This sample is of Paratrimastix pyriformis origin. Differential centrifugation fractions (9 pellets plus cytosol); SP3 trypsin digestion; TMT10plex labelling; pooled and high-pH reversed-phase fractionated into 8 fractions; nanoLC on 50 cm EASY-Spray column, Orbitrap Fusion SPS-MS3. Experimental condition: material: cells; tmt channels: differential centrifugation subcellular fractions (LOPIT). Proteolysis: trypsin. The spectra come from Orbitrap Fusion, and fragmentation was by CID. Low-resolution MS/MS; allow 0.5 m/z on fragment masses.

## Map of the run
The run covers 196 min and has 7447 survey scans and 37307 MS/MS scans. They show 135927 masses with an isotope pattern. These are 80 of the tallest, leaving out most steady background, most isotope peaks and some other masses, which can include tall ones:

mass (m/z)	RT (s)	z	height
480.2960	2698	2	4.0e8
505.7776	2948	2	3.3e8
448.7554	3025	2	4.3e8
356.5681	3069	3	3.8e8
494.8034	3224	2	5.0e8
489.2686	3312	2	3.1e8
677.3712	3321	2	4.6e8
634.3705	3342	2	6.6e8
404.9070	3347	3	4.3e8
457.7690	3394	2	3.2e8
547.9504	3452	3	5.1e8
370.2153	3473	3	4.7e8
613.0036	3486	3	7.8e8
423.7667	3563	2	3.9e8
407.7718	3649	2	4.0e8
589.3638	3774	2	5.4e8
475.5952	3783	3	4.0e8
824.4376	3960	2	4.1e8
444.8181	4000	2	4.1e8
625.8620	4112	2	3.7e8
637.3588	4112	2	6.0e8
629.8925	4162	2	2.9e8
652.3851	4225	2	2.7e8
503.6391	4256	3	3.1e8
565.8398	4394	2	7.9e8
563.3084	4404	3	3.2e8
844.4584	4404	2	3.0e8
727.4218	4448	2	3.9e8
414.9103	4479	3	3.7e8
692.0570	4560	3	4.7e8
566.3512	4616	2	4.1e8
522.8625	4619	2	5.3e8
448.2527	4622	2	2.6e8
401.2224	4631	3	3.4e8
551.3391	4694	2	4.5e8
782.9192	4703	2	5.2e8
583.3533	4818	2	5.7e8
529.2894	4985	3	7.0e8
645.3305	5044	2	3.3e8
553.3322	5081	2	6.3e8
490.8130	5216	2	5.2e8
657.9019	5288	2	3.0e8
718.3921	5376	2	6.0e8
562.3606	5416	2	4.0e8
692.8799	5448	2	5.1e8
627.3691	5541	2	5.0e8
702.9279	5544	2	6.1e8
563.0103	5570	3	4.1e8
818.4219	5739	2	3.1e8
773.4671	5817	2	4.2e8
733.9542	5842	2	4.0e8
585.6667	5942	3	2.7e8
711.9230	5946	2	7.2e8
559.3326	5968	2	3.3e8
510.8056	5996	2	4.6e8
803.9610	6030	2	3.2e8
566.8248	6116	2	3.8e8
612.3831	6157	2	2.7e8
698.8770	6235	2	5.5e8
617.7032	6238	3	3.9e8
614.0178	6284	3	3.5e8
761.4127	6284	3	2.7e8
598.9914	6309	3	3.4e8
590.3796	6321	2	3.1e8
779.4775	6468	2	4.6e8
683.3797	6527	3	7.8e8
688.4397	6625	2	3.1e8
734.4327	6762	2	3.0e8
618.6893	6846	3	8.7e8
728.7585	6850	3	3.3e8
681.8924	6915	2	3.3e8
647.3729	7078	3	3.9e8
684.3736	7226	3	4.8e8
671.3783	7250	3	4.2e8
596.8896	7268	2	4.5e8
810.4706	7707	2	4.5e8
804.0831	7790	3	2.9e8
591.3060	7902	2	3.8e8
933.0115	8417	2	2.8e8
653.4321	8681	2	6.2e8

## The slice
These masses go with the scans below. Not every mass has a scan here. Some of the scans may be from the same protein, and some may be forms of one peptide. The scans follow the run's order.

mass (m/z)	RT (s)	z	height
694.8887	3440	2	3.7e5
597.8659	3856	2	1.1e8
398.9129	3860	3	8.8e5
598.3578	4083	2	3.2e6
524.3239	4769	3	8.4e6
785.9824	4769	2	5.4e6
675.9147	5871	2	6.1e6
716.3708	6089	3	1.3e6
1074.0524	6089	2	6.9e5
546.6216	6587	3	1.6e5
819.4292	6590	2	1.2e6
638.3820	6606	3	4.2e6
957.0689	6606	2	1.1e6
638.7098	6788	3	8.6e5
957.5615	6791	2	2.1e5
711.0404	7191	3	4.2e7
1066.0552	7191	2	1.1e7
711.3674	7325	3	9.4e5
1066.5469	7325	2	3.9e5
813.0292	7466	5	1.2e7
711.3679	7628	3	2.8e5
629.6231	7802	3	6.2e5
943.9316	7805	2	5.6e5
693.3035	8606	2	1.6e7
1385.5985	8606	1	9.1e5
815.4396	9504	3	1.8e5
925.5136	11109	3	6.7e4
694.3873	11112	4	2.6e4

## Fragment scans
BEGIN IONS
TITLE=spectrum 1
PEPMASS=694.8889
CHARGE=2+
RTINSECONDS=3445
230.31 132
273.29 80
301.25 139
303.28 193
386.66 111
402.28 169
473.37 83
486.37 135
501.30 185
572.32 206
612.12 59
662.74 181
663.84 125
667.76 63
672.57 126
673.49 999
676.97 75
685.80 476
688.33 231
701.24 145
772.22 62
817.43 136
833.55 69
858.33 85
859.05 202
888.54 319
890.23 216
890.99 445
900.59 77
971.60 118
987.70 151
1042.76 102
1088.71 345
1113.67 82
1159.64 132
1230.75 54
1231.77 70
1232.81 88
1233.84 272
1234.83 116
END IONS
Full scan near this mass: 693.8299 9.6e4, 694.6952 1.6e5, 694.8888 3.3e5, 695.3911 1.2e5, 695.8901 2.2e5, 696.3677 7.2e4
Peak annotations: 688.33 y7 | 817.43 y8 +E | 888.54 y9 +A | 987.70 y10 +V | 1088.71 y11 +T | 301.25 b1 +[TMT6plex]-A | 402.28 b2 +T | 501.30 b3 +V | 572.32 b4 +A | 701.24 b5 +E | 772.22 b6 +A | 900.59 b7 +Q | 971.60 b8 +A | 1042.76 b9 +A | 1113.67 b10 +A | 273.29 a1 | 473.37 a3 | 673.49 a5 | 685.80 prec-H2O++
Ranking: {"[TMT6plex]-ATVAEAQAAATR": "99%"}

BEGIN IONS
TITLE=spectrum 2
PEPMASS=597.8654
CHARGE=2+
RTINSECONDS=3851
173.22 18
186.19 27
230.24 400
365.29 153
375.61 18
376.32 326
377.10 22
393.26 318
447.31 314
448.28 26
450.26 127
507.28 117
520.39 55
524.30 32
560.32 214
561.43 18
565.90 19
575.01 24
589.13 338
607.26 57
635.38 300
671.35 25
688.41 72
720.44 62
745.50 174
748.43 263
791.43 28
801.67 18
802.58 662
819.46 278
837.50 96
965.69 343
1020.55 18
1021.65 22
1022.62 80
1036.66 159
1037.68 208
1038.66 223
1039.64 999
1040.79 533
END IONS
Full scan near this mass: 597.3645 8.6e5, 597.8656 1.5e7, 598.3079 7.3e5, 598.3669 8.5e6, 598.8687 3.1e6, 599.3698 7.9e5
Peak annotations: 376.32 y1 +K[TMT6plex] | 447.31 y2 +A | 560.32 y3 +L | 688.41 y4 +Q | 745.50 y5 +G | 802.58 y6 +G | 393.26 b1 +[TMT6plex]-Y | 450.26 b2 +G | 507.28 b3 +G | 635.38 b4 +Q | 748.43 b5 +L | 819.46 b6 +A | 671.35 y4-NH3 | 365.29 a1 | 607.26 a4 | 720.44 a5 | 791.43 a6 | 589.13 prec-H2O++ | 448.28 y2 isotope | 561.43 y3 isotope
Ranking: {"[TMT6plex]-YGGQLAK[TMT6plex]": "99%"}

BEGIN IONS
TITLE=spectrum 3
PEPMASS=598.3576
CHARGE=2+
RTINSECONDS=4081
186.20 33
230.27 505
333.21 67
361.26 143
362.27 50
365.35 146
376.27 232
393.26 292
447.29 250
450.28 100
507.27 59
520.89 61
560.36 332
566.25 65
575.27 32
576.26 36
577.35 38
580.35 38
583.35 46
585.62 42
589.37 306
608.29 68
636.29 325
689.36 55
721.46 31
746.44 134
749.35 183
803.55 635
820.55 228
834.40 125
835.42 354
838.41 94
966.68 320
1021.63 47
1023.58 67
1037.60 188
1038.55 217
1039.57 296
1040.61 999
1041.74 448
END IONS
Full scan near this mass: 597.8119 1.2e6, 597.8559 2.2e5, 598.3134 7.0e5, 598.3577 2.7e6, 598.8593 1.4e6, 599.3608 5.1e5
Relative to scan 2, this peptide measures about 0.98 Da heavier. The peaks in common include that scan's b1, b2, b3, y1, y2 and y3.
Peak annotations: 376.27 y1 +K[TMT6plex] | 447.29 y2 +A | 560.36 y3 +L | 689.36 y4 +Q[Deamidated] | 746.44 y5 +G | 803.55 y6 +G | 393.26 b1 +[TMT6plex]-Y | 450.28 b2 +G | 507.27 b3 +G | 636.29 b4 +Q[Deamidated] | 749.35 b5 +L | 820.55 b6 +A | 608.29 a4 | 721.46 a5 | 589.37 prec-H2O++
Ranking: {"[TMT6plex]-YGGQ[Deamidated]LAK[TMT6plex]": "99%"}

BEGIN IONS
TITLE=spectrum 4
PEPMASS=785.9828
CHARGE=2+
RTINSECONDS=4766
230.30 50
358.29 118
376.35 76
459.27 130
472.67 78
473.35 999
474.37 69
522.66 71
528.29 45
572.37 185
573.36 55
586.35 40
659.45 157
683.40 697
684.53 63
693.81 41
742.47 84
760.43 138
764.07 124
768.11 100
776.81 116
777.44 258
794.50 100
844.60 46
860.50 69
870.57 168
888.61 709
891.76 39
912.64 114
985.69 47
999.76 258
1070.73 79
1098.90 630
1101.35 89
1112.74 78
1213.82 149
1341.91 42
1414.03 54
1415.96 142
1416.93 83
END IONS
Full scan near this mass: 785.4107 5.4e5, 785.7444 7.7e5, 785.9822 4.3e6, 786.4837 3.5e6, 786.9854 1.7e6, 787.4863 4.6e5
Peak annotations: 376.35 y1 +K[TMT6plex] | 473.35 y2 +P | 586.35 y3 +L | 683.40 y4 +P | 912.64 y6 +TQ | 999.76 y7 +S | 1112.74 y8 +L | 1213.82 y9 +T | 358.29 b1 +[TMT6plex]-Q | 459.27 b2 +T | 572.37 b3 +L | 659.45 b4 +S | 760.43 b5 +T | 888.61 b6 +Q | 985.69 b7 +P | 794.50 y5-NH3 | 742.47 b5-H2O | 870.57 b6-H2O | 860.50 a6 | 1070.73 a8 | 776.81 prec-H2O++ | 474.37 y2 isotope | 573.36 b3 isotope | 684.53 y4 isotope
Ranking: {"[TMT6plex]-QTLSTQPLPK[TMT6plex]": "99%"}

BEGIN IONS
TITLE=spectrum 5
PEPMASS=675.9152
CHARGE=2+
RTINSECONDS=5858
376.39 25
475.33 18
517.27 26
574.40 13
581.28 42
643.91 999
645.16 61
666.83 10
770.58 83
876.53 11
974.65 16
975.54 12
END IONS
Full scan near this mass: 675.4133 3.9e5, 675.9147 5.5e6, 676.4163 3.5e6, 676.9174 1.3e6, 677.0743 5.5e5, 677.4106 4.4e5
Peak annotations: 376.39 y1 +K[TMT6plex] | 475.33 y2 +V | 574.40 y3 +V | 770.58 y5 +PV | 974.65 y7 +GF | 581.28 b3 +[TMT6plex]-M[Oxidation]GF | 876.53 b6 +PVV | 975.54 b7 +V
Ranking: {"[TMT6plex]-M[Oxidation]GFPVVVK[TMT6plex]": "90%"}

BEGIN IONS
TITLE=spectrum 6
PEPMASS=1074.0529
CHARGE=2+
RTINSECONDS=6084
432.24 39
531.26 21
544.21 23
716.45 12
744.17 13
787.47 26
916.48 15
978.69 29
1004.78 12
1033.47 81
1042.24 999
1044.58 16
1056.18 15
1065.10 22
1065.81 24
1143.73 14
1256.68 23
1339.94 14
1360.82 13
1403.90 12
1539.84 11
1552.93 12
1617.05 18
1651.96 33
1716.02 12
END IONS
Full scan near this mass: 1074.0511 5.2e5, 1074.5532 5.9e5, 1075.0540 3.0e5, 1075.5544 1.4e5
Peak annotations: 544.21 y5 | 787.47 y7 +NE | 916.48 y8 +E | 1256.68 y11 +LNI | 432.24 b2 +[TMT6plex]-SD | 531.26 b3 +V | 1360.82 b11 | 1065.10 prec-H2O++
Ranking: {"[TMT6plex]-SDVGGVM[Oxidation]LNIENEAQVAR": "90%"}

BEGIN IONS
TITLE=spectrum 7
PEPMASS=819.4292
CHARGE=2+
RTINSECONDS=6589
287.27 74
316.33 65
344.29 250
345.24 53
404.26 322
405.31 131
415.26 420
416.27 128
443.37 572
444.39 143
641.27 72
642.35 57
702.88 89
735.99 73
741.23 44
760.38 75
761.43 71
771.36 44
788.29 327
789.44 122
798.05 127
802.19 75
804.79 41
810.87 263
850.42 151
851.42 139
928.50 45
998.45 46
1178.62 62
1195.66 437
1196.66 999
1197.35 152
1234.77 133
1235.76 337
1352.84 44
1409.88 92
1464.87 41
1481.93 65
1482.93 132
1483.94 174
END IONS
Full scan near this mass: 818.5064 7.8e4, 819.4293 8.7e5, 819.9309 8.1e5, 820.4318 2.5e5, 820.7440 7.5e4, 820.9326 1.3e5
Peak annotations: 404.26 y4 | 850.42 y8 | 1195.66 y11 +PTF | 287.27 b1 +[TMT6plex]-G | 344.29 b2 +G | 443.37 b3 +V | 1234.77 b10 | 1178.62 y11-NH3 | 415.26 a3 | 760.38 a6 | 444.39 b3 isotope
Ranking: {"[TMT6plex]-GGVPTFPFSDAASR": "90%"}

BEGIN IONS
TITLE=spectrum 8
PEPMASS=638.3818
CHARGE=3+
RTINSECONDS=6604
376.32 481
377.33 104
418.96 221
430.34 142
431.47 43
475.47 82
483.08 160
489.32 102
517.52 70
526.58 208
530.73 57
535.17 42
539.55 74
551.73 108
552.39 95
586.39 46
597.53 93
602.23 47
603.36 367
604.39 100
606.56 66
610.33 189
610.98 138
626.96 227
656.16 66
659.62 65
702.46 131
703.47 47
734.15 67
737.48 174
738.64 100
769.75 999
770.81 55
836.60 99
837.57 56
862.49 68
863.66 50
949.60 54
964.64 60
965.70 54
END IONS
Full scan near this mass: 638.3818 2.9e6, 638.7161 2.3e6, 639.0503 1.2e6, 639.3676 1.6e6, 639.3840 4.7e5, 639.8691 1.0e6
Peak annotations: 376.32 y1 +K[TMT6plex] | 489.32 y2 +L | 603.36 y3 +N | 702.46 y4 +V | 862.49 y5 +C[Carbamidomethyl] | 949.60 y6 +S | 475.47 y6++ | 539.55 y7++ +Q | 430.34 b2 +[TMT6plex]-TV | 737.48 b5 +PPI | 836.60 b6 +V | 418.96 b6++ | 964.64 b7 +Q | 483.08 b7++ | 526.58 b8++ +S | 769.75 b12++ | 586.39 y3-NH3 | 597.53 b9-H2O++ | 377.33 y1 isotope | 431.47 b2 isotope | 604.39 y3 isotope | 703.47 y4 isotope | 738.64 b5 isotope | 837.57 b6 isotope
Ranking: {"[TMT6plex]-TVPPIVQSC[Carbamidomethyl]VNLK[TMT6plex]": "99%"}

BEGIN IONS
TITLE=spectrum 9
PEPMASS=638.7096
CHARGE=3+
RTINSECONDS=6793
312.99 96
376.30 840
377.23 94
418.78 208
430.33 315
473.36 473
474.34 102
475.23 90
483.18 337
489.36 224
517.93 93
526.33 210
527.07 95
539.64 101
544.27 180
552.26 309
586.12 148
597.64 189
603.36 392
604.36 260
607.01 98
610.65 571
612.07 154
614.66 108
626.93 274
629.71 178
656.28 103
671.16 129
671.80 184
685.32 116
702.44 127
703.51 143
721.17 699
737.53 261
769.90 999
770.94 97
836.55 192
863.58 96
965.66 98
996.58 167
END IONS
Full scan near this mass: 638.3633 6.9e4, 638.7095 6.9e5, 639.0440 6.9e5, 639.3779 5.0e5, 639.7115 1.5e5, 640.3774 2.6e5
Compared with scan 8, this peptide measures about 0.98 Da heavier. Shared peaks include that scan's b6++, b7++, b8++, b12++, y1, y2, y3 and y4.
Peak annotations: 376.30 y1 +K[TMT6plex] | 489.36 y2 +L | 603.36 y3 +N | 702.44 y4 +V | 430.33 b2 +[TMT6plex]-TV | 737.53 b5 +PPI | 836.55 b6 +V | 418.78 b6++ | 965.66 b7 +Q[Deamidated] | 483.18 b7++ | 527.07 b8++ +S | 607.01 b9++ +C[Carbamidomethyl] | 656.28 b10++ +V | 769.90 b12++ +NL | 517.93 b8-H2O++ | 377.23 y1 isotope
Ranking: {"[TMT6plex]-TVPPIVQ[Deamidated]SC[Carbamidomethyl]VNLK[TMT6plex]": "95%"}

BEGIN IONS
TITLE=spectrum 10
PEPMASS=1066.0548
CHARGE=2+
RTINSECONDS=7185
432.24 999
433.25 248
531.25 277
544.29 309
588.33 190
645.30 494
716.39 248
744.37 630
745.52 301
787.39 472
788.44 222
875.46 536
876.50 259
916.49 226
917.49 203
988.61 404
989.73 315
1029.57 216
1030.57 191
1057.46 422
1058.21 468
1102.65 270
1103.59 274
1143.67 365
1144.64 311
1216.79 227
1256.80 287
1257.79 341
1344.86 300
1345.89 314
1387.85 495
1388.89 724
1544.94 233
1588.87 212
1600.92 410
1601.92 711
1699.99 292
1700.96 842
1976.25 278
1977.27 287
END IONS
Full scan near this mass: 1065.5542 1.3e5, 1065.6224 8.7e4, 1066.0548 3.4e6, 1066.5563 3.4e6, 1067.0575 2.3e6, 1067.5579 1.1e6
Compared with scan 6, this peptide measures about 16.00 Da lighter. Shared peaks include scan 6's b2, b3, y5, y7, y8 and y11. Shifted by that mass: that scan's b11 to 1344.86.
Peak annotations: 544.29 y5 | 787.39 y7 +NE | 916.49 y8 +E | 1029.57 y9 +I | 1143.67 y10 +N | 1256.80 y11 +L | 1387.85 y12 +M | 1600.92 y15 +GGV | 1699.99 y16 +V | 432.24 b2 +[TMT6plex]-SD | 531.25 b3 +V | 588.33 b4 +G | 645.30 b5 +G | 744.37 b6 +V | 875.46 b7 +M | 988.61 b8 +L | 1102.65 b9 +N | 1344.86 b11 +IE | 716.39 a6 | 1057.46 prec-H2O++ | 433.25 b2 isotope | 745.52 b6 isotope | 788.44 y7 isotope | 876.50 b7 isotope | 989.73 b8 isotope | 1144.64 y10 isotope | 1345.89 b11 isotope
Ranking: {"[TMT6plex]-SDVGGVMLNIENEAQVAR": "99%"}

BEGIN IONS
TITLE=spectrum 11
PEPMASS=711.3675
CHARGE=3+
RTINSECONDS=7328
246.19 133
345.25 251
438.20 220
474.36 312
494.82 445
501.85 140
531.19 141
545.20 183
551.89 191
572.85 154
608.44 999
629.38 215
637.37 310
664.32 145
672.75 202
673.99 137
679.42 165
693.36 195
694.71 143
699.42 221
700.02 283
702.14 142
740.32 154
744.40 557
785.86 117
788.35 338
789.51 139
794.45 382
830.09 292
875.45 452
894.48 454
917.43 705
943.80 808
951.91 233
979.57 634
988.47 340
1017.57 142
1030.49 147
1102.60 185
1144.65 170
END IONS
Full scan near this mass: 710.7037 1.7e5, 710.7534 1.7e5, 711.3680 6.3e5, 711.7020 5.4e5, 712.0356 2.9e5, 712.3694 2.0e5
Against scan 10, this peptide measures about 0.99 Da heavier. Shared peaks include that scan's b3, b7, b8 and b9.
Peak annotations: 246.19 y2 +AR | 345.25 y3 +V | 474.36 y4 +Q[Deamidated] | 545.20 y5 +A | 788.35 y7 +NE | 917.43 y8 +E | 1030.49 y9 +I | 1144.65 y10 +N | 572.85 y10++ | 629.38 y11++ +L | 694.71 y12++ +M | 531.19 b3 +[TMT6plex]-SDV | 875.45 b7 | 438.20 b7++ | 988.47 b8 +L | 494.82 b8++ | 1102.60 b9 +N | 551.89 b9++ | 608.44 b10++ +I | 672.75 b11++ +E | 794.45 b13++ +NE | 830.09 b14++ +A | 894.48 b15++ +Q[Deamidated] | 943.80 b16++ +V | 979.57 b17++ +A | 744.40 b6 or y13++ | 789.51 y7 isotope
Ranking: {"[TMT6plex]-SDVGGVMLNIENEAQ[Deamidated]VAR": "99%"}

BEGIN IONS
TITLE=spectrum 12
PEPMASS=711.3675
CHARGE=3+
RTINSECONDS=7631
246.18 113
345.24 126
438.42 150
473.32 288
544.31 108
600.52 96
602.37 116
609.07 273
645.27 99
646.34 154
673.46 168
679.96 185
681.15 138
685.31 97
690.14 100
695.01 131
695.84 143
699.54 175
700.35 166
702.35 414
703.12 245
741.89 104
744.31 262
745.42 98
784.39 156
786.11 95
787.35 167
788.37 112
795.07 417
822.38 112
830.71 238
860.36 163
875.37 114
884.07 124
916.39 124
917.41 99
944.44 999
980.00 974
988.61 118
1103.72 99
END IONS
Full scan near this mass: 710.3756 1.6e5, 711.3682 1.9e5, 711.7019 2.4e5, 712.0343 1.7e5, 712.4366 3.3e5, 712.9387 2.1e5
The same precursor as scan 11, but 5 min later. A modification may sit on another residue here, which would move the fragments between the two sites. The peaks in common include scan 11's b7, b8, y2, y3 and y12++.
Peak annotations: 246.18 y2 +AR | 345.24 y3 +V | 473.32 y4 +Q | 544.31 y5 +A | 787.35 y7 +NE | 916.39 y8 +E | 695.01 y12++ | 645.27 b5 | 875.37 b7 +VM | 988.61 b8 +L | 1103.72 b9 +N[Deamidated] | 609.07 b10++ +I | 795.07 b13++ +ENE | 830.71 b14++ +A | 944.44 b16++ +QV | 786.11 b13-H2O++ | 673.46 y6 or b11++ | 744.31 b6 or y13++
Ranking: {"[TMT6plex]-SDVGGVMLN[Deamidated]IENEAQVAR": "95%"}

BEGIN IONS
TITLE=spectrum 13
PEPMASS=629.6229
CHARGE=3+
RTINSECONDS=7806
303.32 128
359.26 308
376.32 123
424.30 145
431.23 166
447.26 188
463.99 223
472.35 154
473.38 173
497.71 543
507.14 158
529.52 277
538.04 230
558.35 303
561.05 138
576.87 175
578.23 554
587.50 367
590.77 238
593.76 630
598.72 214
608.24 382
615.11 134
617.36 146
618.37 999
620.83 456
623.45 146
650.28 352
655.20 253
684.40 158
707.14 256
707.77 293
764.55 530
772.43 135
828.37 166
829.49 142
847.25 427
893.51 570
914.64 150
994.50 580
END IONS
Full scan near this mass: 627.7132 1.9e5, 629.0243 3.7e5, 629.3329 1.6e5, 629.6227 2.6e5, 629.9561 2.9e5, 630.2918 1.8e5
Peak annotations: 303.32 y2 +QR | 431.23 y3 +Q | 578.23 y4 +F | 707.14 y5 +E | 893.51 y6 +W | 447.26 y6++ | 684.40 b3 +[TMT6plex]-FFC[Carbamidomethyl] | 847.25 b4 +Y | 994.50 b5 +M[Oxidation] | 497.71 b5++ | 590.77 b6++ +W | 655.20 b7++ +E
Ranking: {"[TMT6plex]-FFC[Carbamidomethyl]YM[Oxidation]WEFQQR": "99%"}

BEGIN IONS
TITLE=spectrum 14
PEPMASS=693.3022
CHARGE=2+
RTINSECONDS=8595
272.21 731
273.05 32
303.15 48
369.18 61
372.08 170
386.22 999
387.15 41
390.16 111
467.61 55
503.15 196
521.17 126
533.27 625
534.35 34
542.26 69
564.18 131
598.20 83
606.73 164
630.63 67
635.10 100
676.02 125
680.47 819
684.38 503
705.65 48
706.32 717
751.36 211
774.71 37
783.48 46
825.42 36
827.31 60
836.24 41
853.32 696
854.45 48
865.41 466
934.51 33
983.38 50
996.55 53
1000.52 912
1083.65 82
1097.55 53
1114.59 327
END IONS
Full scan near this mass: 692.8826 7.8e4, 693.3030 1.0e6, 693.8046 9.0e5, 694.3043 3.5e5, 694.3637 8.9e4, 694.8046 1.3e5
Peak annotations: 272.21 y2 +PR | 386.22 y3 +N | 533.27 y4 +F | 680.47 y5 +F | 751.36 y6 +A | 865.41 y7 +N | 996.55 y8 +M | 1083.65 y9 +S | 542.26 y9++ | 606.73 y10++ +E | 303.15 b2 +[Acetyl]-ME | 390.16 b3 +S | 521.17 b4 +M | 635.10 b5 +N | 706.32 b6 +A | 853.32 b7 +F | 1000.52 b8 +F | 1114.59 b9 +N | 369.18 y3-NH3 | 372.08 b3-H2O | 503.15 b4-H2O | 836.24 b7-NH3 | 983.38 b8-NH3 | 1097.55 b9-NH3 | 825.42 a7 | 684.38 prec-H2O++ | 387.15 y3 isotope | 534.35 y4 isotope | 854.45 b7 isotope
Ranking: {"[Acetyl]-MESMNAFFNPR": "99%"}

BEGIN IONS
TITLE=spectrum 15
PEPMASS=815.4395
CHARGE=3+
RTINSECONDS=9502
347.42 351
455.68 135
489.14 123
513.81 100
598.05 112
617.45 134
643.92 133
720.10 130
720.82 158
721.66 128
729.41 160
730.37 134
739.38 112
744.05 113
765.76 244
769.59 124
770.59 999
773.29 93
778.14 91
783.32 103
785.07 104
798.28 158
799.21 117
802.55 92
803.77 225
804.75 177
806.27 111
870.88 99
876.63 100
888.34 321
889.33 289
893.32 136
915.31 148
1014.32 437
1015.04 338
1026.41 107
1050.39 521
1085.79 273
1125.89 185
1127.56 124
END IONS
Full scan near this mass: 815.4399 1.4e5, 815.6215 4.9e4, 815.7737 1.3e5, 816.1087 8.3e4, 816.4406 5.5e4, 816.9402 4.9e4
Peak annotations: 347.42 y3 +ATR | 617.45 y6 +QAA | 888.34 y9 +AEA | 1125.89 b9 | 729.41 b12++ +C[Carbamidomethyl]AT | 1014.32 b18++
Ranking: {"[TMT6plex]-GIPTVETVVC[Carbamidomethyl]ATVAEAQAAATR": "90%"}

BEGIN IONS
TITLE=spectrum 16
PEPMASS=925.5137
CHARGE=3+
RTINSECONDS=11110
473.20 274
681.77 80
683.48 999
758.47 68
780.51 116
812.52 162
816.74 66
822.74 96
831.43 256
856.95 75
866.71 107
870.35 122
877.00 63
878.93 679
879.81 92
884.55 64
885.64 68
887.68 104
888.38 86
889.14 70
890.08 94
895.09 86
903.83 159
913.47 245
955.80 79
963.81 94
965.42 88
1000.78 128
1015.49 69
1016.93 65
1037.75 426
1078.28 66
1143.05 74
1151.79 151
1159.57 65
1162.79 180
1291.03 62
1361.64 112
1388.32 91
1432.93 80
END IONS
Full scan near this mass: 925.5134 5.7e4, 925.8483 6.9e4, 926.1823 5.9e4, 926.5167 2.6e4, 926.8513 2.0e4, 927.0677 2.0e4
Peak annotations: 473.20 y2 +PK[TMT6plex] | 683.48 y4 +PL | 812.52 y5 +Q[Deamidated] | 913.47 y6 +T | 1000.78 y7 +S | 1015.49 b7 | 1162.79 b8 +F | 1361.64 b10 +QA | 681.77 b10++ | 1432.93 b11 +A | 831.43 b13++ +QT | 888.38 b14++ +L | 1151.79 b19++ | 884.55 b6-H2O | 822.74 b13-H2O++ | 878.93 b14-H2O++ | 1037.75 b17-H2O++
Ranking: {"[TMT6plex]-VDTIDELFQAAQTLSTQ[Deamidated]PLPK[TMT6plex]": "99%"}

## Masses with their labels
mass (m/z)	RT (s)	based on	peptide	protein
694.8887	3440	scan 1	[TMT6plex]-ATVAEAQAAATR	Acetyl-CoA synthetase (A0ABQ8UIG0)
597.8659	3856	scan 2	[TMT6plex]-YGGQLAK[TMT6plex]	Acetyl-CoA synthetase (A0ABQ8UIG0)
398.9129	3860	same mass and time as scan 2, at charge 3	[TMT6plex]-YGGQLAK[TMT6plex]	Acetyl-CoA synthetase (A0ABQ8UIG0)
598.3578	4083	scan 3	[TMT6plex]-YGGQ[Deamidated]LAK[TMT6plex]	Acetyl-CoA synthetase (A0ABQ8UIG0)
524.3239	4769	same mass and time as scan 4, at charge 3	[TMT6plex]-QTLSTQPLPK[TMT6plex]	Acetyl-CoA synthetase (A0ABQ8UIG0)
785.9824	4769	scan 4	[TMT6plex]-QTLSTQPLPK[TMT6plex]	Acetyl-CoA synthetase (A0ABQ8UIG0)
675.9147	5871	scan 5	[TMT6plex]-M[Oxidation]GFPVVVK[TMT6plex]	Acetyl-CoA synthetase (A0ABQ8UIG0)
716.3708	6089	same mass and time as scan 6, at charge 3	[TMT6plex]-SDVGGVM[Oxidation]LNIENEAQVAR	Acetyl-CoA synthetase (A0ABQ8UIG0)
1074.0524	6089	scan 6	[TMT6plex]-SDVGGVM[Oxidation]LNIENEAQVAR	Acetyl-CoA synthetase (A0ABQ8UIG0)
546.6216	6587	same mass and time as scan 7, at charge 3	[TMT6plex]-GGVPTFPFSDAASR	Acetyl-CoA synthetase (A0ABQ8UIG0)
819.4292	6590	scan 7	[TMT6plex]-GGVPTFPFSDAASR	Acetyl-CoA synthetase (A0ABQ8UIG0)
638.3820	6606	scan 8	[TMT6plex]-TVPPIVQSC[Carbamidomethyl]VNLK[TMT6plex]	Acetyl-CoA synthetase (A0ABQ8UIG0)
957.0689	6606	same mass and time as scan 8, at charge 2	[TMT6plex]-TVPPIVQSC[Carbamidomethyl]VNLK[TMT6plex]	Acetyl-CoA synthetase (A0ABQ8UIG0)
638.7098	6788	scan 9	[TMT6plex]-TVPPIVQ[Deamidated]SC[Carbamidomethyl]VNLK[TMT6plex]	Acetyl-CoA synthetase (A0ABQ8UIG0)
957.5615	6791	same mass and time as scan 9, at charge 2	[TMT6plex]-TVPPIVQ[Deamidated]SC[Carbamidomethyl]VNLK[TMT6plex]	Acetyl-CoA synthetase (A0ABQ8UIG0)
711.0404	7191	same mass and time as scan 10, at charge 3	[TMT6plex]-SDVGGVMLNIENEAQVAR	Acetyl-CoA synthetase (A0ABQ8UIG0)
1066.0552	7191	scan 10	[TMT6plex]-SDVGGVMLNIENEAQVAR	Acetyl-CoA synthetase (A0ABQ8UIG0)
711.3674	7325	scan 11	[TMT6plex]-SDVGGVMLNIENEAQ[Deamidated]VAR	Acetyl-CoA synthetase (A0ABQ8UIG0)
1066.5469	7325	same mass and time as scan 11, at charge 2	[TMT6plex]-SDVGGVMLNIENEAQ[Deamidated]VAR	Acetyl-CoA synthetase (A0ABQ8UIG0)
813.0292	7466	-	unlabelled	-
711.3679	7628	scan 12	[TMT6plex]-SDVGGVMLN[Deamidated]IENEAQVAR	Acetyl-CoA synthetase (A0ABQ8UIG0)
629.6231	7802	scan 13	[TMT6plex]-FFC[Carbamidomethyl]YM[Oxidation]WEFQQR	Acetyl-CoA synthetase (A0ABQ8UIG0)
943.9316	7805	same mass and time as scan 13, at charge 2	[TMT6plex]-FFC[Carbamidomethyl]YM[Oxidation]WEFQQR	Acetyl-CoA synthetase (A0ABQ8UIG0)
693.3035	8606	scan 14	[Acetyl]-MESMNAFFNPR	Acetyl-CoA synthetase (A0ABQ8UIG0)
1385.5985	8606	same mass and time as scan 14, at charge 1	[Acetyl]-MESMNAFFNPR	Acetyl-CoA synthetase (A0ABQ8UIG0)
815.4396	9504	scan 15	[TMT6plex]-GIPTVETVVC[Carbamidomethyl]ATVAEAQAAATR	Acetyl-CoA synthetase (A0ABQ8UIG0)
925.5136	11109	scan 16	[TMT6plex]-VDTIDELFQAAQTLSTQ[Deamidated]PLPK[TMT6plex]	Acetyl-CoA synthetase (A0ABQ8UIG0)
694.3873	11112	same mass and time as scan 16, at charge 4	[TMT6plex]-VDTIDELFQAAQTLSTQ[Deamidated]PLPK[TMT6plex]	Acetyl-CoA synthetase (A0ABQ8UIG0)

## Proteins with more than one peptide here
- Scans 1, 2, 3, 4, 5, 6, 7, 8, 9, 10, 11, 12, 13, 14, 15 and 16: 11 peptides of Acetyl-CoA synthetase (PAPYR_6378, A0ABQ8UIG0). These scans cover residues 1-11, 80-92, 280-300, 324-330, 430-454, 507-536 and 546-563 of its 901 residues.